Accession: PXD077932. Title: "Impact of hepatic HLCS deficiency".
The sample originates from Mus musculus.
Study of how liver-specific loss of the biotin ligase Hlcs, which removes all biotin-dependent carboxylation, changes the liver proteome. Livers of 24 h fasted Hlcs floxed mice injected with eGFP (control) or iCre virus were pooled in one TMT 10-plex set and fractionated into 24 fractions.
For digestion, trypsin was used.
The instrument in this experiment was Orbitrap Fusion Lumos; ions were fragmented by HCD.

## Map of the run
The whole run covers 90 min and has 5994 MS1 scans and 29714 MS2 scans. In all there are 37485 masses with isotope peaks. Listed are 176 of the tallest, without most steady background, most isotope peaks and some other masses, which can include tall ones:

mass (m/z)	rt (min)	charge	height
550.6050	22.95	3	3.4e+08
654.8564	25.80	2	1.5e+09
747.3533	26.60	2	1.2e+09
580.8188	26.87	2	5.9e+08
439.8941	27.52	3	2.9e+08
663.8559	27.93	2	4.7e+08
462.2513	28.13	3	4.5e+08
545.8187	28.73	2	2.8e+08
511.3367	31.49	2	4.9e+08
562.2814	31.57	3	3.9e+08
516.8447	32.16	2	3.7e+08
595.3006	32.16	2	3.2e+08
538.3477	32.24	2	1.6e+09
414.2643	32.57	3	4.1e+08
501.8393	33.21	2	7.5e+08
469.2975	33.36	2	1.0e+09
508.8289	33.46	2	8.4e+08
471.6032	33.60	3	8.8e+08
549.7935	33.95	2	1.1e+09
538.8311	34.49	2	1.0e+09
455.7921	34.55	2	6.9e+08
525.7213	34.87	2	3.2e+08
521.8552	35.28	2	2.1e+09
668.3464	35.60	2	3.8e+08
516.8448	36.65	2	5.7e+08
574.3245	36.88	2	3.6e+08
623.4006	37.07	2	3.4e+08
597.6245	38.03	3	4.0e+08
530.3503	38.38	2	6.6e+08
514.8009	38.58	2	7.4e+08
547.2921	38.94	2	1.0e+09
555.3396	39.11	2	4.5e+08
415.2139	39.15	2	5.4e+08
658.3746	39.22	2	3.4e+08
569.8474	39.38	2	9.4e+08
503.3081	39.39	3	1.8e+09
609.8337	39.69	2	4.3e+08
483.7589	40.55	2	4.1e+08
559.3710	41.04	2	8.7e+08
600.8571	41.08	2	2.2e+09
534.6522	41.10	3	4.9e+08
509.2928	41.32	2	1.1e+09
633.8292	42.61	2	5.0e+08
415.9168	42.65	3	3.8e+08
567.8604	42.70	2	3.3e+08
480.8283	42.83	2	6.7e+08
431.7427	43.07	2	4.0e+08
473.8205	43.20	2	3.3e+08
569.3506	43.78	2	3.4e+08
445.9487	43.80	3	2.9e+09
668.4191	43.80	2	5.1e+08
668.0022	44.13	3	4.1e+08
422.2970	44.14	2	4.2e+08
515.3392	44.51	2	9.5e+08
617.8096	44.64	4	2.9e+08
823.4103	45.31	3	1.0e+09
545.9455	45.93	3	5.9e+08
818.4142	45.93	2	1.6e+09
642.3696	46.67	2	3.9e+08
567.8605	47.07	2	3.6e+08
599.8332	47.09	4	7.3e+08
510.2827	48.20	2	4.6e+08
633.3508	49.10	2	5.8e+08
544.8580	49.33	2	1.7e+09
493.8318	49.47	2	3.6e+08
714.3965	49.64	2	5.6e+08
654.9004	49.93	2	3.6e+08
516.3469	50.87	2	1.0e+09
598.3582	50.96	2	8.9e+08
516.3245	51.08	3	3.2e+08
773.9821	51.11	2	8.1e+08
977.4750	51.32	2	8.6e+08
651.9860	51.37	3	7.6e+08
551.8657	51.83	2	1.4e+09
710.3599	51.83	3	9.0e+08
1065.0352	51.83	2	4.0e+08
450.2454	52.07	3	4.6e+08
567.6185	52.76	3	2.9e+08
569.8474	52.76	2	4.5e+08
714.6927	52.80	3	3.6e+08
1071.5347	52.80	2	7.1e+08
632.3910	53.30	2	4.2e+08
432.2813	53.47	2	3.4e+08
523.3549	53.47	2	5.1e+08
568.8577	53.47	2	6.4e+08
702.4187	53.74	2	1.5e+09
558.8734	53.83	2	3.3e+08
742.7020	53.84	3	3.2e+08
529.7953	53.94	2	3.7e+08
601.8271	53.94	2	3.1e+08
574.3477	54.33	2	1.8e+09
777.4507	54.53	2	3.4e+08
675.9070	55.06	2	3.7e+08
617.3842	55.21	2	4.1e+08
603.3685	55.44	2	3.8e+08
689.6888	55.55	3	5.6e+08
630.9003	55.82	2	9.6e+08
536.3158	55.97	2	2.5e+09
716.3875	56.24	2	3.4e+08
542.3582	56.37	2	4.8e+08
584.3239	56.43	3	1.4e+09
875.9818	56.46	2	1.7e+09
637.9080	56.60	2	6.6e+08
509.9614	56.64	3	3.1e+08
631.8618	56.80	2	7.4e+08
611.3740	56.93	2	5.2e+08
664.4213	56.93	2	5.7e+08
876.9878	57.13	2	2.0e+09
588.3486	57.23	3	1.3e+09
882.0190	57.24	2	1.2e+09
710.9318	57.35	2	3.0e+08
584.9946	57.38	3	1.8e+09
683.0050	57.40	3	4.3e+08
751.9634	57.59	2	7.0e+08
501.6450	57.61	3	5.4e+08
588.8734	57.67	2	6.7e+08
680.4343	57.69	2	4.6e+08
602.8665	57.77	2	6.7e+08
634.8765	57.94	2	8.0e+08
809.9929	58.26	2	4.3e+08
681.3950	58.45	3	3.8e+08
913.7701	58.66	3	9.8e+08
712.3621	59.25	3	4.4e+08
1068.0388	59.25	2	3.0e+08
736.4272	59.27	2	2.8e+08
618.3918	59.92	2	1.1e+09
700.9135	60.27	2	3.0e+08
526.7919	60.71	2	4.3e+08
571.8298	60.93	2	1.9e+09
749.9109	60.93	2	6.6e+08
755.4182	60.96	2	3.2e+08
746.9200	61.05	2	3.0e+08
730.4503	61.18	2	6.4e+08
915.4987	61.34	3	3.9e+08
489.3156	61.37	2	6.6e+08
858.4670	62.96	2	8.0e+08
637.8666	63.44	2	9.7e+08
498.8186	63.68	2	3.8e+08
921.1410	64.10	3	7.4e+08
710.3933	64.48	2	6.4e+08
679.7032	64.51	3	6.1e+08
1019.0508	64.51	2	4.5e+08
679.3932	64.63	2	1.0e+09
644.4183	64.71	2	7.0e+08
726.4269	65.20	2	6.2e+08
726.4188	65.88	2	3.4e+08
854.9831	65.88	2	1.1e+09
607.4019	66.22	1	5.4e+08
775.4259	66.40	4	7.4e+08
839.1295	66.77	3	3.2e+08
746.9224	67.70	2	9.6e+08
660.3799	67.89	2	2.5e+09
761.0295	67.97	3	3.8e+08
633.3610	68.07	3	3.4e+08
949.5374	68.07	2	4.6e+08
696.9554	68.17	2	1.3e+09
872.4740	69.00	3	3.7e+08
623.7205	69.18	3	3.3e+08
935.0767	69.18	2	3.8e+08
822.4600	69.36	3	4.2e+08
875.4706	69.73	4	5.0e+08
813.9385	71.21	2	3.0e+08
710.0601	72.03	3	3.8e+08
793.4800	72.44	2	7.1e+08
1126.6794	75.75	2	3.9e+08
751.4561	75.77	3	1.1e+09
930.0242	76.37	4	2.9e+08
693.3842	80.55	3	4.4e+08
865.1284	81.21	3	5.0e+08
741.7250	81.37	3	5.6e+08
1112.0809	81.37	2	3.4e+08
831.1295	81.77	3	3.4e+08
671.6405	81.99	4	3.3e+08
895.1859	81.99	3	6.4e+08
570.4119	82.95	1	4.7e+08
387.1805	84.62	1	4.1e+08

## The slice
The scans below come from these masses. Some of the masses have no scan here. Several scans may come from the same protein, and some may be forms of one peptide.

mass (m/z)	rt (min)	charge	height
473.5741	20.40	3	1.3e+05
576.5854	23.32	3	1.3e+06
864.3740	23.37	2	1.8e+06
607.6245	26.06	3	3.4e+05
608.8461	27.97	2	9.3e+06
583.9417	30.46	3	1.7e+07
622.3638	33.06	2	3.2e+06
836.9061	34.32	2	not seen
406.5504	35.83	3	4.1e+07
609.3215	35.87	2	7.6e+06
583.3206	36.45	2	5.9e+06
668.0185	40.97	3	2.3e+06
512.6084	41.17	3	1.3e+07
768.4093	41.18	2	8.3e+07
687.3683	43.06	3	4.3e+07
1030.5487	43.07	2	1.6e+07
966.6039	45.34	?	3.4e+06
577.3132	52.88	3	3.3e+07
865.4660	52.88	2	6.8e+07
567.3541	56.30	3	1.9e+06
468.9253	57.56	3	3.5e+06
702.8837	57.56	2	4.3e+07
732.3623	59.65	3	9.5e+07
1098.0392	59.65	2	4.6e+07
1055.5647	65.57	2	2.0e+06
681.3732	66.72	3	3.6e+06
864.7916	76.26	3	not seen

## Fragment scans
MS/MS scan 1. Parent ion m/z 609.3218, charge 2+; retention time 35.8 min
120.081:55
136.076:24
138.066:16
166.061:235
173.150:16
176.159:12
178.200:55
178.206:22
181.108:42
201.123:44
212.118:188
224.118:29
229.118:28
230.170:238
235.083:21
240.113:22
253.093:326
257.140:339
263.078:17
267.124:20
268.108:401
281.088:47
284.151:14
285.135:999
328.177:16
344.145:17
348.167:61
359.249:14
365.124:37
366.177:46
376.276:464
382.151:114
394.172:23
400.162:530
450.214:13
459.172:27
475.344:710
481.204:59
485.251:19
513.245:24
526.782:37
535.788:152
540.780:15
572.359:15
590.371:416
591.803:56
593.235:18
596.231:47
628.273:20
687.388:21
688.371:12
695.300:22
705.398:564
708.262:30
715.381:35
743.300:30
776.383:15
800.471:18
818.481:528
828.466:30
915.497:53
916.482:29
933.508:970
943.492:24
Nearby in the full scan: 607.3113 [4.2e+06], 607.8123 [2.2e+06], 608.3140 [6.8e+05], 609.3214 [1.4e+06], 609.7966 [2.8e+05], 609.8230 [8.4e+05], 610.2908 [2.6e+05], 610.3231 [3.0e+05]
Possible identities:
  FHDIDDVK[TMT6plex]	very high, 99%
Source protein: Inorganic pyrophosphatase 2, mitochondrial (Ppa2, Q91VM9)
Ions assigned:
376.28	y1
475.34	y2
590.37	y3
705.40	y4
818.48	y5
933.51	y6
535.79	y7 2+
285.14	b2
400.16	b3
513.25	b4
628.27	b5
743.30	b6
359.25	y1-NH3
572.36	y3-H2O
687.39	y4-H2O
688.37	y4-NH3
800.47	y5-H2O
915.50	y6-H2O
916.48	y6-NH3
526.78	y7-H2O 2+
267.12	b2-H2O
382.15	b3-H2O
257.14	a2
485.25	a4
201.12	internal-DI-CO
229.12	internal-DI
253.09	internal-HD
344.15	internal-DID
366.18	internal-HDI
459.17	internal-DIDD
481.20	internal-HDID
120.08	imm F
230.17	whole tag

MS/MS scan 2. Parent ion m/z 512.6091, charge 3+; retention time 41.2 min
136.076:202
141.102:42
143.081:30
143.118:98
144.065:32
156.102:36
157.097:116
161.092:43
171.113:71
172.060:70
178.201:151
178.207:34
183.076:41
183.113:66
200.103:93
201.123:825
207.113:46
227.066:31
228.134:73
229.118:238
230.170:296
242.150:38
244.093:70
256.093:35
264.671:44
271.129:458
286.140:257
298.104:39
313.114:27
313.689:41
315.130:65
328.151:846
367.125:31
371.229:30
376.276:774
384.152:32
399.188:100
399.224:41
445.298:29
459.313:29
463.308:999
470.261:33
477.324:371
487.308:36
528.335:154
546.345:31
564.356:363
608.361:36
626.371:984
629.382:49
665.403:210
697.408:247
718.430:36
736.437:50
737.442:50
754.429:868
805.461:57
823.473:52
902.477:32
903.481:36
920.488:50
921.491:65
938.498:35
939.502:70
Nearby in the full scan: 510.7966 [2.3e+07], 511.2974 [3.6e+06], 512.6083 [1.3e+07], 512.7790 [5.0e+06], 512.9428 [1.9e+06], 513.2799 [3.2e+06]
Possible identities:
  DLGLAQDSATSTK[TMT6plex]	very high, 99%
Source protein: 3-hydroxyisobutyrate dehydrogenase, mitochondrial (Hibadh, Q99L13)
Ions assigned:
376.28	y1
477.32	y2
564.36	y3
665.40	y4
736.44	y5
823.47	y6
938.50	y7
229.12	b2
286.14	b3
399.22	b4
470.26	b5
459.31	y2-H2O
546.35	y3-H2O
718.43	y5-H2O
805.46	y6-H2O
920.49	y7-H2O
201.12	a2
371.23	a4
242.15	internal-GLA
315.13	internal-AQD
230.17	whole tag

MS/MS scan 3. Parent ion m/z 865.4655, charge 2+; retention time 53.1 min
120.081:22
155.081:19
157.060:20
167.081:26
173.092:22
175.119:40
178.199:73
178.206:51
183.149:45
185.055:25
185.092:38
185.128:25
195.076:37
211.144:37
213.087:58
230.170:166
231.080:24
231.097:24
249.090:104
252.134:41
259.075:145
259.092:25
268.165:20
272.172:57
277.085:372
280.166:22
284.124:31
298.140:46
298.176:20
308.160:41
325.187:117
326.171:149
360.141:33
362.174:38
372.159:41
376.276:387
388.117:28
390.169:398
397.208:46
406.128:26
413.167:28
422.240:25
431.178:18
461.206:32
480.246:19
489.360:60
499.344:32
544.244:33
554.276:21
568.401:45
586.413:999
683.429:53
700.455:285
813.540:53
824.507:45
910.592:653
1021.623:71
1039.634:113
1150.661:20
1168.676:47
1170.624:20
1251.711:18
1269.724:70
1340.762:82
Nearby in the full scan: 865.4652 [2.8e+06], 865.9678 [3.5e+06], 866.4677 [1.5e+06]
Possible identities:
  M[Oxidation]EIATEEPLNPIK[TMT6plex]	very high, 99%
Source protein: Inorganic pyrophosphatase 2, mitochondrial (Ppa2, Q91VM9)
Ions assigned:
376.28	y1
489.36	y2
586.41	y3
700.46	y4
813.54	y5
910.59	y6
1039.63	y7
1168.68	y8
1269.72	y9
1340.76	y10
277.09	b2
390.17	b3
461.21	b4
568.40	y3-H2O
683.43	y4-NH3
1021.62	y7-H2O
1150.66	y8-H2O
1251.71	y9-H2O
213.09	b2-CH4SO
259.08	b2-H2O
326.17	b3-CH4SO
372.16	b3-H2O
397.21	b4-CH4SO
544.24	b5-H2O
249.09	a2
362.17	a3
155.08	internal-AT-H2O
173.09	internal-AT
183.15	internal-PL-CO
185.13	internal-IA
211.14	internal-PL
231.10	internal-TE
259.09	internal-EE
325.19	internal-PLN
360.14	internal-TEE
422.24	internal-PLNP
431.18	internal-ATEE
230.17	whole tag

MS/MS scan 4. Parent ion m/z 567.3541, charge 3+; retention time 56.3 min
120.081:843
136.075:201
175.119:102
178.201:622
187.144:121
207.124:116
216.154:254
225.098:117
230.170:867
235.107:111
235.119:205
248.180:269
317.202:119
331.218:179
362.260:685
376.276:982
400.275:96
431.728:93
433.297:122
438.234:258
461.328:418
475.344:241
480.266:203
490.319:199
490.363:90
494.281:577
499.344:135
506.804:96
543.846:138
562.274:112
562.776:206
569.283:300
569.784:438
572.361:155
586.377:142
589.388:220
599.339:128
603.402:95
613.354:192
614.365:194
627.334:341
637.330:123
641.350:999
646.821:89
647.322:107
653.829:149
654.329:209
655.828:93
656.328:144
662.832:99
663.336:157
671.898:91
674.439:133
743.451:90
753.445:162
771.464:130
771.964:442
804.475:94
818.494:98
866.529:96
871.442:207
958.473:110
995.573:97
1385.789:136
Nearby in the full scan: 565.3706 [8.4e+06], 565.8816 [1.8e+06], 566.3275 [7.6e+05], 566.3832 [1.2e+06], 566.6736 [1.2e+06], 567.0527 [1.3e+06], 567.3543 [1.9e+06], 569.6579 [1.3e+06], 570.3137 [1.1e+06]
Possible identities:
  [TMT6plex]-GLVDRLEVVNK[TMT6plex]	very high, 99%
Source protein: Mitochondrial inner membrane m-AAA protease component AFG3L1 (Afg3l1, Q920A7)
Ions assigned:
376.28	y1
490.32	y2
589.39	y3
543.85	y7 2+
400.28	b2
499.34	b3
614.37	b4
506.80	b7 2+
572.36	y3-NH3
753.45	b5-NH3
866.53	b6-NH3
995.57	b7-NH3
586.38	a4
230.17	whole tag

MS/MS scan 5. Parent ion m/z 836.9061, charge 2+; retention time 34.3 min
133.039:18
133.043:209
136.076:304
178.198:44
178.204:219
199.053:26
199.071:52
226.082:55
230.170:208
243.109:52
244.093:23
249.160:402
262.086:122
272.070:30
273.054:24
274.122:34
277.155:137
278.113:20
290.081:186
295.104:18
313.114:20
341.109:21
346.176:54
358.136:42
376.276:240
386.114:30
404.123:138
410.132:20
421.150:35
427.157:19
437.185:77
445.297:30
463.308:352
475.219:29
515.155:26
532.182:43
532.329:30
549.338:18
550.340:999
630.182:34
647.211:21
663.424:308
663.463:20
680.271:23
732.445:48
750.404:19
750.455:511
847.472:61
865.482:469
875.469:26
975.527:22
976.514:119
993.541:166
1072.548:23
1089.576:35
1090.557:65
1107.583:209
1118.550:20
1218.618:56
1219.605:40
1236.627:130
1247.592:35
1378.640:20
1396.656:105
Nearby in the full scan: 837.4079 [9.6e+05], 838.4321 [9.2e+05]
Possible identities:
  YIC[Carbamidomethyl]ENQDSISSK[TMT6plex]	very high, 99%
Source protein: Albumin (ALB, P02768, Homo sapiens), a common contaminant
Ions assigned:
376.28	y1
463.31	y2
550.34	y3
663.42	y4
750.46	y5
865.48	y6
993.54	y7
1107.58	y8
1236.63	y9
1396.66	y10
277.16	b2
437.19	b3
680.27	b5
445.30	y2-H2O
532.33	y3-H2O
732.45	y5-H2O
847.47	y6-H2O
975.53	y7-H2O
976.51	y7-NH3
1089.58	y8-H2O
1090.56	y8-NH3
1218.62	y9-H2O
1219.61	y9-NH3
1378.64	y10-H2O
249.16	a2
226.08	internal-EN-H2O
243.11	internal-NQ
244.09	internal-EN
262.09	internal-C[Carbamidomethyl]E-CO
272.07	internal-C[Carbamidomethyl]E-H2O
274.12	internal-IC[Carbamidomethyl]
290.08	internal-C[Carbamidomethyl]E
358.14	internal-NQD
386.11	internal-C[Carbamidomethyl]EN-H2O
404.12	internal-C[Carbamidomethyl]EN
532.18	internal-C[Carbamidomethyl]ENQ
133.04	imm C(cam)
136.08	imm Y
230.17	whole tag

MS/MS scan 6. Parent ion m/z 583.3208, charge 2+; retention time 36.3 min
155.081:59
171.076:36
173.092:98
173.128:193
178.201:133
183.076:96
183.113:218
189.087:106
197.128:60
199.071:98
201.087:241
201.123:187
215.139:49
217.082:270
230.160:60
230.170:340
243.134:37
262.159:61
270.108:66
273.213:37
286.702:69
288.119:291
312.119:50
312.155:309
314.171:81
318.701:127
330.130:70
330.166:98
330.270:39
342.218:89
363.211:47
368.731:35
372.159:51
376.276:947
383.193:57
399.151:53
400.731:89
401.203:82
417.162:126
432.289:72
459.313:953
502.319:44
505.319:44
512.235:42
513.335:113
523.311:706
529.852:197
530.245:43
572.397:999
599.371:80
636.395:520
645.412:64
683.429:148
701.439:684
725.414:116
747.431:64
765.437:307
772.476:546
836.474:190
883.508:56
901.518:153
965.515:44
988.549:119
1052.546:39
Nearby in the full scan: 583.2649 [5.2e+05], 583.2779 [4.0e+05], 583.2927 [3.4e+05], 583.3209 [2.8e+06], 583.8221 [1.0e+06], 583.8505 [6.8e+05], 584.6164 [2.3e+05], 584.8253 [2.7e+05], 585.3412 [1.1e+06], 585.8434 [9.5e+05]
Possible identities:
  LSEAELM[Oxidation]K[TMT6plex]	very high, 99%
Source protein: Optineurin (Optn, Q8K3K8)
Ions assigned:
376.28	y1
523.31	y2
636.40	y3
765.44	y4
836.47	y5
965.52	y6
1052.55	y7
201.12	b2
330.17	b3
401.20	b4
530.25	b5
459.31	y2-CH4SO
572.40	y3-CH4SO
701.44	y4-CH4SO
747.43	y4-H2O
772.48	y5-CH4SO
901.52	y6-CH4SO
988.55	y7-CH4SO
183.11	b2-H2O
312.16	b3-H2O
383.19	b4-H2O
512.24	b5-H2O
173.13	a2
270.11	internal-SEA-H2O
288.12	internal-SEA
312.12	internal-EAE-H2O
314.17	internal-AEL
330.13	internal-EAE
417.16	internal-SEAE
230.17	whole tag

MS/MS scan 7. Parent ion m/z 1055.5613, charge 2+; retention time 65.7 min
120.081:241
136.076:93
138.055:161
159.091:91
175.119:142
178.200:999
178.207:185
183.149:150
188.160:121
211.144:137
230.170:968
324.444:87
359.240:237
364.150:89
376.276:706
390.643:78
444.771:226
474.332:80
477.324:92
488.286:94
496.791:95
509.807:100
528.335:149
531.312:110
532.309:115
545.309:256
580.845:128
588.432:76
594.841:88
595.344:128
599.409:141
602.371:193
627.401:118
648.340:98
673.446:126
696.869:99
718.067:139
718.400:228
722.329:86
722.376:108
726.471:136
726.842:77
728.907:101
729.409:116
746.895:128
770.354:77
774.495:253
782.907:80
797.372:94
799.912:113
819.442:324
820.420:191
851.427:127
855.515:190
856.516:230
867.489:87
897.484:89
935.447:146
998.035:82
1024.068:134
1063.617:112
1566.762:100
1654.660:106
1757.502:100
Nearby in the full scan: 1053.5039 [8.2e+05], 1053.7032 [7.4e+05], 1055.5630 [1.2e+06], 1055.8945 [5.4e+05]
Possible identities: unassigned

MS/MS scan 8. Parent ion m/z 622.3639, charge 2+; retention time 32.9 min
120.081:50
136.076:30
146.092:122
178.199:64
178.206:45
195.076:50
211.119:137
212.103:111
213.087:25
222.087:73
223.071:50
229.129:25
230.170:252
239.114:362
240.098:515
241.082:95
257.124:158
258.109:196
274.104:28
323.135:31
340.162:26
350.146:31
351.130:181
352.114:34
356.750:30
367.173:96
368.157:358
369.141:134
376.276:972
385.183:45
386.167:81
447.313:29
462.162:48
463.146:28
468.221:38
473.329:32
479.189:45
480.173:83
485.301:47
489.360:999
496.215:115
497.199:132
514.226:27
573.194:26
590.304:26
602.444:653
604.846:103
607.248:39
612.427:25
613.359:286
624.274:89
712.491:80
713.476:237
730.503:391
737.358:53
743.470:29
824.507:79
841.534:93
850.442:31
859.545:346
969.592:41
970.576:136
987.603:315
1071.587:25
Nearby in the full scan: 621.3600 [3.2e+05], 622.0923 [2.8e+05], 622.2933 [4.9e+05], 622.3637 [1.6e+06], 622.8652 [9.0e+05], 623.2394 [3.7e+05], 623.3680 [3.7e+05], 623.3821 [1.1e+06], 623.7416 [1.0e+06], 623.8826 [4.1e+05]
Possible identities:
  QQQEQLLK[TMT6plex]	very high, 99%
Source protein: Protein PRRC2A (Prrc2a, Q7TSC1)
Ions assigned:
376.28	y1
489.36	y2
602.44	y3
730.50	y4
859.55	y5
987.60	y6
257.12	b2
385.18	b3
514.23	b4
712.49	y4-H2O
713.48	y4-NH3
841.53	y5-H2O
969.59	y6-H2O
970.58	y6-NH3
485.30	y6-H2O 2+
239.11	b2-H2O
240.10	b2-NH3
367.17	b3-H2O
368.16	b3-NH3
496.22	b4-H2O
497.20	b4-NH3
624.27	b5-H2O
737.36	b6-H2O
850.44	b7-H2O
229.13	a2
613.36	precursor-H2O 2+
258.11	internal-QE
386.17	internal-QQE
230.17	whole tag

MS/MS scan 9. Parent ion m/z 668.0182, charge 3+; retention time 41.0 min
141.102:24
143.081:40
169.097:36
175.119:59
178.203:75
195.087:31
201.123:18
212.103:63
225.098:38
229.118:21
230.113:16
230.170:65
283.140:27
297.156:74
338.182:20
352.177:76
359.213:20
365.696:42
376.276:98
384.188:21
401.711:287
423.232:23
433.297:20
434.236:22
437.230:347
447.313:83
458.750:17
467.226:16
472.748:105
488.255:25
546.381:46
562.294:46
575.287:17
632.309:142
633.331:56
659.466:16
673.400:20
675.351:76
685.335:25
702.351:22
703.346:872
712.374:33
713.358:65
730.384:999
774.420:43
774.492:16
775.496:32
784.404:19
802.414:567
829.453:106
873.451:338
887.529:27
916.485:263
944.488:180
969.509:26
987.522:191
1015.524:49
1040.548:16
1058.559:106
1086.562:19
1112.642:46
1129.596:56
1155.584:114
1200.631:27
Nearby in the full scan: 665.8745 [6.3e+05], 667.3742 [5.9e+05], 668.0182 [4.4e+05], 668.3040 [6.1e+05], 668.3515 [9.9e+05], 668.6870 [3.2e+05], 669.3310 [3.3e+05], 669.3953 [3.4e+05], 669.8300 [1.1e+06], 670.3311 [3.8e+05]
Possible identities:
  [TMT6plex]-EESGAVAAAASVPAQSTAR	very high, 99%
Source protein: Apoptosis-associated speck-like protein containing a CARD (Pycard, Q9EPB4)
Ions assigned:
175.12	y1
434.24	y4
562.29	y5
633.33	y6
730.38	y7
365.70	y7 2+
829.45	y8
916.49	y9
458.75	y9 2+
987.52	y10
1058.56	y11
1129.60	y12
1200.63	y13
359.21	b1
488.26	b2
575.29	b3
632.31	b4
703.35	b5
802.41	b6
873.45	b7
944.49	b8
1015.52	b9
1086.56	b10
712.37	y7-H2O
713.36	y7-NH3
969.51	y10-H2O
1040.55	y11-H2O
685.34	b5-H2O
784.40	b6-H2O
1155.58	b11-H2O
675.35	a5
774.42	a6
141.10	internal-PA-CO
143.08	internal-AA
169.10	internal-PA
212.10	internal-AAS-H2O
230.11	internal-AAS
297.16	internal-PAQ
384.19	internal-PAQS
230.17	whole tag

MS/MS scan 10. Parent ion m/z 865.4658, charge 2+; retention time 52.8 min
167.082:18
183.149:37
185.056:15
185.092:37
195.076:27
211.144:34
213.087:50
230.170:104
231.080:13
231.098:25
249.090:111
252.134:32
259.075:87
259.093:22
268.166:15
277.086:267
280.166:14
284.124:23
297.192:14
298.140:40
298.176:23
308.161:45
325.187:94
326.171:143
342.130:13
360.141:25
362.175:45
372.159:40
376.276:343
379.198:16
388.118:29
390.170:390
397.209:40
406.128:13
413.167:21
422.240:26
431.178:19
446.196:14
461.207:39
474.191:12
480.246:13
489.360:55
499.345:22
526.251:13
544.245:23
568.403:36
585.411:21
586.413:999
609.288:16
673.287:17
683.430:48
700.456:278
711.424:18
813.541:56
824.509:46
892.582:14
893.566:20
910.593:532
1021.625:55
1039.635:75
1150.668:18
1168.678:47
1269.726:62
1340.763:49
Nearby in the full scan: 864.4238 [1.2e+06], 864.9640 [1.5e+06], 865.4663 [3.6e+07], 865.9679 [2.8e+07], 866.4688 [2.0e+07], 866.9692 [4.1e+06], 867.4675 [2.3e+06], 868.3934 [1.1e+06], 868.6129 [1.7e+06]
Same precursor as scan 3 and at about the same time. Recurring here: that scan's y3, y4, y5, y6, y7, y8, y9 and y10.
Possible identities:
  M[Oxidation]EIATEEPLNPIK[TMT6plex]	very high, 99%
Source protein: Inorganic pyrophosphatase 2, mitochondrial (Ppa2, Q91VM9)
Ions assigned:
376.28	y1
489.36	y2
586.41	y3
700.46	y4
813.54	y5
910.59	y6
1039.64	y7
1168.68	y8
1269.73	y9
1340.76	y10
277.09	b2
390.17	b3
461.21	b4
568.40	y3-H2O
683.43	y4-NH3
893.57	y6-NH3
1021.63	y7-H2O
1150.67	y8-H2O
213.09	b2-CH4SO
259.08	b2-H2O
326.17	b3-CH4SO
372.16	b3-H2O
397.21	b4-CH4SO
544.25	b5-H2O
673.29	b6-H2O
249.09	a2
362.18	a3
183.15	internal-PL-CO
211.14	internal-PL
231.10	internal-TE
259.09	internal-EE
325.19	internal-PLN
342.13	internal-TEE-H2O
360.14	internal-TEE
422.24	internal-PLNP
431.18	internal-ATEE
230.17	whole tag

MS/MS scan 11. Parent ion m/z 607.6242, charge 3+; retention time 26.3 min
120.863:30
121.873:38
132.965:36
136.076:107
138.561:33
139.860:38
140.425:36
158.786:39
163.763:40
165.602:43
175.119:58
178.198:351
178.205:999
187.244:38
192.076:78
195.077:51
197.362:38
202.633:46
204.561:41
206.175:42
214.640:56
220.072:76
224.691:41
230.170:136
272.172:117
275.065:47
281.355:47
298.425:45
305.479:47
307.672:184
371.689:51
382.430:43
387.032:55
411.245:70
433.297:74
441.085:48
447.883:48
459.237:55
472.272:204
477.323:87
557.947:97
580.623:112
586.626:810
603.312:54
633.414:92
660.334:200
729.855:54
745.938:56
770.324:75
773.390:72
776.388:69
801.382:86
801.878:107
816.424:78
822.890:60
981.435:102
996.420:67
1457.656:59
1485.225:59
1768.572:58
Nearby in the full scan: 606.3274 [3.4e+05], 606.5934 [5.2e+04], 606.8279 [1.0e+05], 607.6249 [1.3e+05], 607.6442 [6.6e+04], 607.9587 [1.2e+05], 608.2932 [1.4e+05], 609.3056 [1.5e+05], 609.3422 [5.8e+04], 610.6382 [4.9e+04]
Possible identities:
  [TMT6plex]-AGNMGVGM[Oxidation]EDGERPR	very high, 99%
Source protein: Protein PRRC2A (Prrc2a, Q7TSC1)
Ions assigned:
175.12	y1
272.17	y2
214.64	y3 2+
307.67	y5 2+
472.27	b3
603.31	b4
660.33	b5
816.42	b7
411.25	y3-NH3
230.17	whole tag

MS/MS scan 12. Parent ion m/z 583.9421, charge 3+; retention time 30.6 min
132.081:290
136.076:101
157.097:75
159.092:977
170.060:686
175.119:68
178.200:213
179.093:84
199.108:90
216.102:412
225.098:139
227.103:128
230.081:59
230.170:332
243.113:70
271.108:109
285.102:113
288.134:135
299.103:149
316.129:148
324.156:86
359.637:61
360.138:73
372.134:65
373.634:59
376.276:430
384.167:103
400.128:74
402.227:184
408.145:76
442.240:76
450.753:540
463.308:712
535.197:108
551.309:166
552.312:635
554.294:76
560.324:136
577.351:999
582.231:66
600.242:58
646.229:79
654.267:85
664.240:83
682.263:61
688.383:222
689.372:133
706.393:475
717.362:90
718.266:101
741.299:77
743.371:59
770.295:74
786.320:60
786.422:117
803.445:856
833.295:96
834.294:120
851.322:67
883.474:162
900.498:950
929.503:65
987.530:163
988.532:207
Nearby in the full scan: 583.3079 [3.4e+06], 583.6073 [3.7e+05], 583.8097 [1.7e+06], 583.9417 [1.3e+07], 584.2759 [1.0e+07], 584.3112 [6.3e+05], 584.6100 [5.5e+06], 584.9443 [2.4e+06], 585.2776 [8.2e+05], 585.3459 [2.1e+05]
Possible identities:
  WEYM[Oxidation]HSPPENSK[TMT6plex]	high, 95%
Source protein: Oxygen-dependent coproporphyrinogen-III oxidase, mitochondrial (Cpox, P36552)
Ions assigned:
376.28	y1
463.31	y2
577.35	y3
706.39	y4
803.45	y5
402.23	y5 2+
900.50	y6
450.75	y6 2+
987.53	y7
316.13	b2
560.32	y3-NH3
688.38	y4-H2O
689.37	y4-NH3
786.42	y5-NH3
883.47	y6-NH3
442.24	y6-NH3 2+
786.32	b6-CH4SO
288.13	a2
199.11	internal-PE-CO
225.10	internal-HS
227.10	internal-PE
285.10	internal-M[Oxidation]H
324.16	internal-PPE
372.13	internal-M[Oxidation]HS
535.20	internal-YM[Oxidation]HS
136.08	imm Y
159.09	imm W
230.17	whole tag

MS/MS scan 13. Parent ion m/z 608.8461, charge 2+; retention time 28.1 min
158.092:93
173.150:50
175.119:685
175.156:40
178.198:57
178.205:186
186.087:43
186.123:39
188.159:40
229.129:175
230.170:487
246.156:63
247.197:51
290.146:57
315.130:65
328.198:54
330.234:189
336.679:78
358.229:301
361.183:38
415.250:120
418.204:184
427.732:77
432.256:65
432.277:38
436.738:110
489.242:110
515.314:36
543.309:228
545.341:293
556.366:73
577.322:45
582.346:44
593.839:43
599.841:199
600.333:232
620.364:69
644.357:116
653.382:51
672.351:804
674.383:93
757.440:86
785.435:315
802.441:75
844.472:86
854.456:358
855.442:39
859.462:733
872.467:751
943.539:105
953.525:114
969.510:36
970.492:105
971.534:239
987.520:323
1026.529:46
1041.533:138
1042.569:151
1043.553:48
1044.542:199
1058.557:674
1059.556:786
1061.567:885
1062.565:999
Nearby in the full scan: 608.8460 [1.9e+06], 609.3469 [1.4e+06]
Possible identities:
  [TMT6plex]-QGQELSVAR	very high, 99%
Source protein: UBX domain-containing protein 1 (Ubxn1, Q922Y1)
Ions assigned:
175.12	y1
246.16	y2
432.26	y4
545.34	y5
674.38	y6
802.44	y7
859.46	y8
358.23	b1
415.25	b2
543.31	b3
672.35	b4
785.44	b5
872.47	b6
971.53	b7
1042.57	b8
158.09	y1-NH3
229.13	y2-NH3
328.20	y3-NH3
854.46	b6-H2O
855.44	b6-NH3
953.53	b7-H2O
330.23	a1
515.31	a3
644.36	a4
757.44	a5
844.47	a6
943.54	a7
599.84	precursor-H2O 2+
600.33	precursor-NH3 2+
186.09	internal-GQ
315.13	internal-GQE
230.17	whole tag

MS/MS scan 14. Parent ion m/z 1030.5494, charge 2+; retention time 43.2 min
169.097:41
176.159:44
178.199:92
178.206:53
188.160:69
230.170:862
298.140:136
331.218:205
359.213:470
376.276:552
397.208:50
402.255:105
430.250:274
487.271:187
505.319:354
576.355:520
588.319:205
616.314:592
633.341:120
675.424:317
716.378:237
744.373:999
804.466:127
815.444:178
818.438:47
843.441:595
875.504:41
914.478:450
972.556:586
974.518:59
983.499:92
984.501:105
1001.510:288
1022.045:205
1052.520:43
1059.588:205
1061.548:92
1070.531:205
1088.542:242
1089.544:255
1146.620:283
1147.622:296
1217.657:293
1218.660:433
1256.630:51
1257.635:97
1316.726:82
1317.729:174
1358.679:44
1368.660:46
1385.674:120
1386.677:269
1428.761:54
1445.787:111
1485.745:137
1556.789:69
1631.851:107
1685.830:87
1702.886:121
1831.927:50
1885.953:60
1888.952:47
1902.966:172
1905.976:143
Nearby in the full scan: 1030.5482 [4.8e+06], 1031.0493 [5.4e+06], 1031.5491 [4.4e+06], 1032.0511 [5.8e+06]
Possible identities:
  [TMT6plex]-EAGEQVASSPAEVAEK[TMT6plex]	very high, 99%
Source protein: 3-hydroxyisobutyrate dehydrogenase, mitochondrial (Hibadh, Q99L13)
Ions assigned:
376.28	y1
505.32	y2
576.36	y3
675.42	y4
804.47	y5
875.50	y6
972.56	y7
1059.59	y8
1146.62	y9
1217.66	y10
1316.73	y11
359.21	b1
430.25	b2
487.27	b3
616.31	b4
744.37	b5
843.44	b6
914.48	b7
1001.51	b8
1088.54	b9
1256.63	b11
1385.67	b12
1556.79	y13-NH3
983.50	b8-H2O
1070.53	b9-H2O
1368.66	b12-NH3
331.22	a1
402.26	a2
588.32	a4
716.38	a5
815.44	a6
1022.05	precursor-NH3 2+
169.10	internal-PA
298.14	internal-PAE
397.21	internal-PAEV
230.17	whole tag
984.50	b8-H2O isotope
1089.54	b9 isotope
1147.62	y9 isotope
1218.66	y10 isotope

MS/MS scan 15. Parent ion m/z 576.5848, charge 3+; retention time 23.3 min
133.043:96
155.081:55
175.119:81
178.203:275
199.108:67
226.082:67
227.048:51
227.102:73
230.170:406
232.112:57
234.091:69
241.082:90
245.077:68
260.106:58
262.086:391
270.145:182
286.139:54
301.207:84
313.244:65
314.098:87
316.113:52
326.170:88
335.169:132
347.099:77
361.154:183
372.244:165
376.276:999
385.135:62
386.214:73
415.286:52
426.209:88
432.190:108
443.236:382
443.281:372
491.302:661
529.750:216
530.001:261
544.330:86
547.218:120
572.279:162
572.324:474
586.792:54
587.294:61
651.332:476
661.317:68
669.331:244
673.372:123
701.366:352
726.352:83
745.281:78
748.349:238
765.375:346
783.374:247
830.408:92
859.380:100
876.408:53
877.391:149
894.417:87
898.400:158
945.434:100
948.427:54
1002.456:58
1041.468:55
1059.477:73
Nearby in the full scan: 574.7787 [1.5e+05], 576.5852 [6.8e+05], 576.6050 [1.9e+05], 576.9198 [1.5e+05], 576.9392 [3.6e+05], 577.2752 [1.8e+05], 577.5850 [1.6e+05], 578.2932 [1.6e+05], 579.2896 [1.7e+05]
Possible identities:
  TC[Carbamidomethyl]VADESAENC[Carbamidomethyl]DK[TMT6plex]	very high, 99%
Source protein: Albumin (ALB, P02768, Homo sapiens), a common contaminant
Ions assigned:
376.28	y1
491.30	y2
651.33	y3
326.17	y3 2+
765.38	y4
894.42	y5
262.09	b2
361.15	b3
432.19	b4
547.22	b5
748.35	y4-NH3
876.41	y5-H2O
877.39	y5-NH3
948.43	y6-NH3
745.28	b7-H2O
234.09	a2
286.14	internal-VAD
316.11	internal-ADE
133.04	imm C(cam)
230.17	whole tag

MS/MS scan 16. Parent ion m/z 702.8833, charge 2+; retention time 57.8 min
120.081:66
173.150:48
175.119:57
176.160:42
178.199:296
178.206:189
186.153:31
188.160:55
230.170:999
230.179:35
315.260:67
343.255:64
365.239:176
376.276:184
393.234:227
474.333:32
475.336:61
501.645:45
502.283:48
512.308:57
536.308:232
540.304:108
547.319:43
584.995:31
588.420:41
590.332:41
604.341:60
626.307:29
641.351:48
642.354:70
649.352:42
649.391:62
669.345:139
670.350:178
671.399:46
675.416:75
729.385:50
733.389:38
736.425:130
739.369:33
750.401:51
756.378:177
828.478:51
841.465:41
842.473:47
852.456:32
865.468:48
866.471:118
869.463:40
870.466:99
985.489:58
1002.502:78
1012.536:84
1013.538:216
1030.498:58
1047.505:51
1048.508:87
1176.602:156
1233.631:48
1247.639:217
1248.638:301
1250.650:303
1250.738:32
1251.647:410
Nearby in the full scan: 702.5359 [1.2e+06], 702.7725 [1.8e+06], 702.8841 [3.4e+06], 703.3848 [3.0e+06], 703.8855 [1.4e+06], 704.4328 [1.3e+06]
Possible identities:
  [TMT6plex]-YFESLC[Carbamidomethyl]K[TMT6plex]	very high, 99%
Source protein: UDP-glucuronosyltransferase (Ugt2b34, Q8K154)
Ions assigned:
376.28	y1
536.31	y2
649.39	y3
736.43	y4
865.47	y5
1012.54	y6
393.23	b1
540.30	b2
669.35	b3
756.38	b4
869.46	b5
365.24	a1
512.31	a2
641.35	a3
841.47	a5
120.08	imm F
230.17	whole tag

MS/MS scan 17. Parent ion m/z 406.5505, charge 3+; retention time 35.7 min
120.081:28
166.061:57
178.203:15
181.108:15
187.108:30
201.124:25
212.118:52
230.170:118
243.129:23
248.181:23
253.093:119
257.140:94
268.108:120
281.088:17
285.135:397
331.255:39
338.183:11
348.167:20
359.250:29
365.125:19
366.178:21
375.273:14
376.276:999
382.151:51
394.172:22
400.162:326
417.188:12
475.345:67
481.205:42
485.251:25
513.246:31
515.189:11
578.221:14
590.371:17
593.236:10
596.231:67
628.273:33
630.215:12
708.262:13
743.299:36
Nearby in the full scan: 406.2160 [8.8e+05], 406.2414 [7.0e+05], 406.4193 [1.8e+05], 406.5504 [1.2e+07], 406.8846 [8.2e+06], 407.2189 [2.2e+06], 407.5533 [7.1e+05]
The same neutral mass as scan 1, in a different charge state and at about the same time. Recurring here: scan 1's b2, b3, b4, b5, b6, y1, y2 and y3.
Possible identities:
  FHDIDDVK[TMT6plex]	very high, 99%
Source protein: Inorganic pyrophosphatase 2, mitochondrial (Ppa2, Q91VM9)
Ions assigned:
376.28	y1
475.35	y2
590.37	y3
285.14	b2
400.16	b3
513.25	b4
628.27	b5
743.30	b6
359.25	y1-NH3
382.15	b3-H2O
257.14	a2
485.25	a4
253.09	internal-HD
366.18	internal-HDI
481.21	internal-HDID
120.08	imm F
230.17	whole tag

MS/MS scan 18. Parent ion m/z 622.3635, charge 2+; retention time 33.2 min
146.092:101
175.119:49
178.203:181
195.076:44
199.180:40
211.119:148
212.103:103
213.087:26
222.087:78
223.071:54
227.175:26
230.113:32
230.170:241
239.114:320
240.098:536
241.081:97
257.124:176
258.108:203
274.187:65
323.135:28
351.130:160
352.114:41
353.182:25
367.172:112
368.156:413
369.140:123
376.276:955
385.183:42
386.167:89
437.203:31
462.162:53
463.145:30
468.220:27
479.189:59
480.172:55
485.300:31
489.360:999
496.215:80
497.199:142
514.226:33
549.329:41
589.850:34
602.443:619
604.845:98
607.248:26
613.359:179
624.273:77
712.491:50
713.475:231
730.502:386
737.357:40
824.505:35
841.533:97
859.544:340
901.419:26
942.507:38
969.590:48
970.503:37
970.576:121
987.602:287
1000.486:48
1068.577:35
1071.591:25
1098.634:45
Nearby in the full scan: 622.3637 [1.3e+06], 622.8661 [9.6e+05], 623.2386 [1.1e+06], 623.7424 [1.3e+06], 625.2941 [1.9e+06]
The same precursor as scan 8 and at about the same time. Shared peaks include scan 8's b3, b4, y1, y2, y3, y4, y5 and y6.
Possible identities:
  QQQEQLLK[TMT6plex]	very high, 99%
Source protein: Protein PRRC2A (Prrc2a, Q7TSC1)
Ions assigned:
376.28	y1
489.36	y2
602.44	y3
730.50	y4
859.54	y5
987.60	y6
257.12	b2
385.18	b3
514.23	b4
712.49	y4-H2O
713.48	y4-NH3
841.53	y5-H2O
969.59	y6-H2O
970.58	y6-NH3
485.30	y6-H2O 2+
1098.63	y7-NH3
549.33	y7-H2O 2+
239.11	b2-H2O
240.10	b2-NH3
367.17	b3-H2O
368.16	b3-NH3
496.22	b4-H2O
497.20	b4-NH3
624.27	b5-H2O
737.36	b6-H2O
613.36	precursor-H2O 2+
199.18	internal-LL-CO
227.18	internal-LL
230.11	internal-QE-CO
258.11	internal-QE
386.17	internal-QQE
230.17	whole tag

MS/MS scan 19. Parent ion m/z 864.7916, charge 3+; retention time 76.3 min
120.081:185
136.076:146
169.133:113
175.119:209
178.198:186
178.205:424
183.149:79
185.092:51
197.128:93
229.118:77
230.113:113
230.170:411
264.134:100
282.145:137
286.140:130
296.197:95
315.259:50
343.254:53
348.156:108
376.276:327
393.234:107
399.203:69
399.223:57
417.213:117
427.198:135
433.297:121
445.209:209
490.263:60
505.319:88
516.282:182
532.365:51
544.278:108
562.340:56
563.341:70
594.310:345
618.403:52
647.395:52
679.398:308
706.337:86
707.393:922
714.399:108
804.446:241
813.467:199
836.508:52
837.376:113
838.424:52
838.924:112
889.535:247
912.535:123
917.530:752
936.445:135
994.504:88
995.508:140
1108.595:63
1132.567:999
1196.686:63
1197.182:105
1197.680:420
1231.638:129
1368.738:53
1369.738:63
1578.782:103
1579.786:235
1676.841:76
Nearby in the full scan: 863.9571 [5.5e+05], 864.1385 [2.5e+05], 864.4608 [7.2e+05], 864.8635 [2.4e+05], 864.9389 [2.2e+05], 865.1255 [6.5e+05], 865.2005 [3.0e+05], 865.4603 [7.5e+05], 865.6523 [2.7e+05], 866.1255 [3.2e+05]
Possible identities:
  [TMT6plex]-YSGGLPLPPSYVPVVMSELSDR	very high, 99%
Source protein: UDP-glucuronosyltransferase (Ugt2b34, Q8K154)
Ions assigned:
175.12	y1
490.26	y4
706.34	y6
837.38	y7
936.45	y8
1132.57	y10
1231.64	y11
1578.78	y14
838.42	y15 2+
393.23	b1
594.31	b4
707.39	b5
804.45	b6
917.53	b7
679.40	a5
889.54	a7
169.13	internal-VP-CO
185.09	internal-PS
197.13	internal-VP
264.13	internal-PPS-H2O
282.15	internal-PPS
296.20	internal-VPV
348.16	internal-PSY
445.21	internal-PPSY
544.28	internal-PPSYV
136.08	imm Y
230.17	whole tag

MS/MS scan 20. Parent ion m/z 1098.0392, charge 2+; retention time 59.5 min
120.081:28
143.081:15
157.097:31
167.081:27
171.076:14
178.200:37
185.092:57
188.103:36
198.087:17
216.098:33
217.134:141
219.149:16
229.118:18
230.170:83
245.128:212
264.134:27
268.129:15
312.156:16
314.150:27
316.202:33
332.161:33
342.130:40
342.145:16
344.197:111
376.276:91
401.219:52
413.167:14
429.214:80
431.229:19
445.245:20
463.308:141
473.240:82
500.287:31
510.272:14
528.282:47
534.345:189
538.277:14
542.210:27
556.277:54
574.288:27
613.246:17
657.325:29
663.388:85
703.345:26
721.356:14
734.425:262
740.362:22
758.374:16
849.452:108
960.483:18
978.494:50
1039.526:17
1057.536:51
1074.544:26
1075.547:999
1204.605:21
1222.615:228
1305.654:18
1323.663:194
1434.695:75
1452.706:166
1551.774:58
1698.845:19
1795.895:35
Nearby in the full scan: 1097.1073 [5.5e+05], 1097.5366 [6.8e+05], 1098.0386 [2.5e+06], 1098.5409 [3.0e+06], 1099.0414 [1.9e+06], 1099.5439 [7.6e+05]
Possible identities:
  NTPSPFVETFPEDAEASK[TMT6plex]	very high, 99%
Source protein: Glutamate--cysteine ligase catalytic subunit (Gclc, P97494)
Ions assigned:
376.28	y1
463.31	y2
534.35	y3
663.39	y4
734.43	y5
849.45	y6
978.49	y7
1075.55	y8
1222.62	y9
1323.66	y10
1452.71	y11
1551.77	y12
1698.85	y13
1795.90	y14
216.10	b2
960.48	y7-H2O
1057.54	y8-H2O
1204.61	y9-H2O
1305.65	y10-H2O
1434.70	y11-H2O
198.09	b2-H2O
188.10	a2
157.10	internal-PS-CO
167.08	internal-PS-H2O
185.09	internal-PS
217.13	internal-PF-CO
229.12	internal-VE
245.13	internal-PF
314.15	internal-SPF-H2O
332.16	internal-SPF
342.13	internal-PED
344.20	internal-PFV
413.17	internal-PEDA
429.21	internal-PSPF
431.23	internal-SPFV
473.24	internal-PFVE
528.28	internal-PSPFV
542.21	internal-PEDAE
574.29	internal-PFVET
613.25	internal-PEDAEA
657.33	internal-PSPFVE
721.36	internal-PFVETF
120.08	imm F
230.17	whole tag

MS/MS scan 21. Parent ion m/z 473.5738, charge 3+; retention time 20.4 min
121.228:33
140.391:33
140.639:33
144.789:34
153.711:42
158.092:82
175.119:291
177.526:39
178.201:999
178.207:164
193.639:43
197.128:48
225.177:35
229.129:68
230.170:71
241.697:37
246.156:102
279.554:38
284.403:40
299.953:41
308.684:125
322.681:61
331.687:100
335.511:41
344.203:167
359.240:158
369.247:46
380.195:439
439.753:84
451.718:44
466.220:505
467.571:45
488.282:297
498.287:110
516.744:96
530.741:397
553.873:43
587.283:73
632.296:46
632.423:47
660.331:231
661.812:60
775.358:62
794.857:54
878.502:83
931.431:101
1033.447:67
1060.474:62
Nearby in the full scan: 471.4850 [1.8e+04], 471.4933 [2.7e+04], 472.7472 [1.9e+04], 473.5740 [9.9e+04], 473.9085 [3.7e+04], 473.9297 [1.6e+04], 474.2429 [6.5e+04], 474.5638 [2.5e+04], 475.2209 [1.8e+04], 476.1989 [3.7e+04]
Possible identities:
  [TMT6plex]-REEDGDELAR	very high, 99%
Source protein: Oxygen-dependent coproporphyrinogen-III oxidase, mitochondrial (Cpox, P36552)
Ions assigned:
175.12	y1
246.16	y2
359.24	y3
488.28	y4
660.33	y6
775.36	y7
1033.45	y9
193.64	b1 2+
322.68	b3 2+
380.20	b4 2+
931.43	b6
466.22	b6 2+
1060.47	b7
530.74	b7 2+
587.28	b8 2+
158.09	y1-NH3
229.13	y2-NH3
498.29	b2-NH3
467.57	precursor-H2O 3+
230.17	whole tag

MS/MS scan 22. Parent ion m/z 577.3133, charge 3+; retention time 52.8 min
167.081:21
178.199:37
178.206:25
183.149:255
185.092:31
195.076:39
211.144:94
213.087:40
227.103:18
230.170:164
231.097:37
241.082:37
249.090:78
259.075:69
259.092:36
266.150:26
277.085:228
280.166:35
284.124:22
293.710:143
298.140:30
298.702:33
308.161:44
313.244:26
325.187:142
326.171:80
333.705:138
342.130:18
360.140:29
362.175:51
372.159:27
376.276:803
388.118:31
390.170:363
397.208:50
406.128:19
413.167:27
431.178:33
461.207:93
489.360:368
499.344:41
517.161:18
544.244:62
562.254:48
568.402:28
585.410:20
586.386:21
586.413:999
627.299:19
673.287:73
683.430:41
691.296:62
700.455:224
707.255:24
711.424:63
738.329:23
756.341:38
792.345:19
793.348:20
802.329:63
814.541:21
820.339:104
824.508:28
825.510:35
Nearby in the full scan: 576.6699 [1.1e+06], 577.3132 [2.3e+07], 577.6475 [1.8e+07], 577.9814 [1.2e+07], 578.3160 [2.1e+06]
Same neutral mass as scan 10, at another charge and at about the same time. Shared peaks include scan 10's b2, b3, b4, y1, y2, y3 and y4.
Possible identities:
  M[Oxidation]EIATEEPLNPIK[TMT6plex]	very high, 99%
Source protein: Inorganic pyrophosphatase 2, mitochondrial (Ppa2, Q91VM9)
Ions assigned:
376.28	y1
489.36	y2
586.41	y3
293.71	y3 2+
700.46	y4
277.09	b2
390.17	b3
461.21	b4
562.25	b5
691.30	b6
820.34	b7
568.40	y3-H2O
683.43	y4-NH3
213.09	b2-CH4SO
259.08	b2-H2O
326.17	b3-CH4SO
372.16	b3-H2O
397.21	b4-CH4SO
544.24	b5-H2O
627.30	b6-CH4SO
673.29	b6-H2O
756.34	b7-CH4SO
802.33	b7-H2O
249.09	a2
362.18	a3
792.35	a7
183.15	internal-PL-CO
211.14	internal-PL
227.10	internal-EP
231.10	internal-TE
241.08	internal-EE-H2O
259.09	internal-EE
325.19	internal-PLN
342.13	internal-TEE-H2O
360.14	internal-TEE
431.18	internal-ATEE
230.17	whole tag

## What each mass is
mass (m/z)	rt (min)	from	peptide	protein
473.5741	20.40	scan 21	[TMT6plex]-REEDGDELAR	Cpox
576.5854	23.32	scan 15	TC[Carbamidomethyl]VADESAENC[Carbamidomethyl]DK[TMT6plex]	ALB of Homo sapiens, a contaminant
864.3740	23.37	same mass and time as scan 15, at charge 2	TC[Carbamidomethyl]VADESAENC[Carbamidomethyl]DK[TMT6plex]	ALB of Homo sapiens, a contaminant
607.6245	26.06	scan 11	[TMT6plex]-AGNMGVGM[Oxidation]EDGERPR	Prrc2a
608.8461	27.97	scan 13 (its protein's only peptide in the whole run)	[TMT6plex]-QGQELSVAR	Ubxn1 (rests on one peptide)
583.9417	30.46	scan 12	WEYM[Oxidation]HSPPENSK[TMT6plex]	Cpox
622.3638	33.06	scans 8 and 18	QQQEQLLK[TMT6plex]	Prrc2a
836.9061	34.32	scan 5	YIC[Carbamidomethyl]ENQDSISSK[TMT6plex]	ALB of Homo sapiens, a contaminant
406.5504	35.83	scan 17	FHDIDDVK[TMT6plex]	Ppa2
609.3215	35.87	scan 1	FHDIDDVK[TMT6plex]	Ppa2
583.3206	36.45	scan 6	LSEAELM[Oxidation]K[TMT6plex]	Optn
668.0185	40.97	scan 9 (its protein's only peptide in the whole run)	[TMT6plex]-EESGAVAAAASVPAQSTAR	Pycard (rests on one peptide)
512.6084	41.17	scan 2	DLGLAQDSATSTK[TMT6plex]	Hibadh
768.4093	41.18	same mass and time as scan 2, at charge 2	DLGLAQDSATSTK[TMT6plex]	Hibadh
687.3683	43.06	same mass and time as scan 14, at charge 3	[TMT6plex]-EAGEQVASSPAEVAEK[TMT6plex]	Hibadh
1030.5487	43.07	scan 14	[TMT6plex]-EAGEQVASSPAEVAEK[TMT6plex]	Hibadh
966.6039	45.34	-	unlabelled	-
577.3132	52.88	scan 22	M[Oxidation]EIATEEPLNPIK[TMT6plex]	Ppa2
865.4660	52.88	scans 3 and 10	M[Oxidation]EIATEEPLNPIK[TMT6plex]	Ppa2
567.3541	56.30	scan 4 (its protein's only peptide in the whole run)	[TMT6plex]-GLVDRLEVVNK[TMT6plex]	Afg3l1 (rests on one peptide)
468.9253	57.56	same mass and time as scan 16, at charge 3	[TMT6plex]-YFESLC[Carbamidomethyl]K[TMT6plex]	Ugt2b34
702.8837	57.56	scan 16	[TMT6plex]-YFESLC[Carbamidomethyl]K[TMT6plex]	Ugt2b34
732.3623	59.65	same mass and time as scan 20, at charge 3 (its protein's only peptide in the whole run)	NTPSPFVETFPEDAEASK[TMT6plex]	Gclc (rests on one peptide)
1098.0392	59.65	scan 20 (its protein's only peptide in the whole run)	NTPSPFVETFPEDAEASK[TMT6plex]	Gclc (rests on one peptide)
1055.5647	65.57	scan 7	unlabelled	-
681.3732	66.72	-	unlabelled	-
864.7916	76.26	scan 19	[TMT6plex]-YSGGLPLPPSYVPVVMSELSDR	Ugt2b34

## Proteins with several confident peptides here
- Scans 1, 3, 10, 17 and 22: 2 peptides of Inorganic pyrophosphatase 2, mitochondrial (Ppa2, Q91VM9). These scans cover residues 101-113 and 212-219 of its 330 residues.
- Scans 2 and 14: 2 peptides of 3-hydroxyisobutyrate dehydrogenase, mitochondrial (Hibadh, Q99L13). These scans cover residues 79-94 and 284-296 of its 335 residues.
- Scans 5 and 15: 2 peptides of Albumin (ALB, P02768, Homo sapiens), a common contaminant. These scans cover residues 76-88 and 287-298 of its 609 residues.
- Scans 8, 11 and 18: 2 peptides of Protein PRRC2A (Prrc2a, Q7TSC1). These scans cover residues 649-656 and 1222-1236 of its 2158 residues.
- Scans 12 and 21: 2 peptides of Oxygen-dependent coproporphyrinogen-III oxidase, mitochondrial (Cpox, P36552). These scans cover residues 105-114 and 416-427 of its 443 residues.
- Scans 16 and 19: 2 peptides of UDP-glucuronosyltransferase (Ugt2b34, Q8K154). These scans cover residues 125-131 and 186-207 of its 532 residues.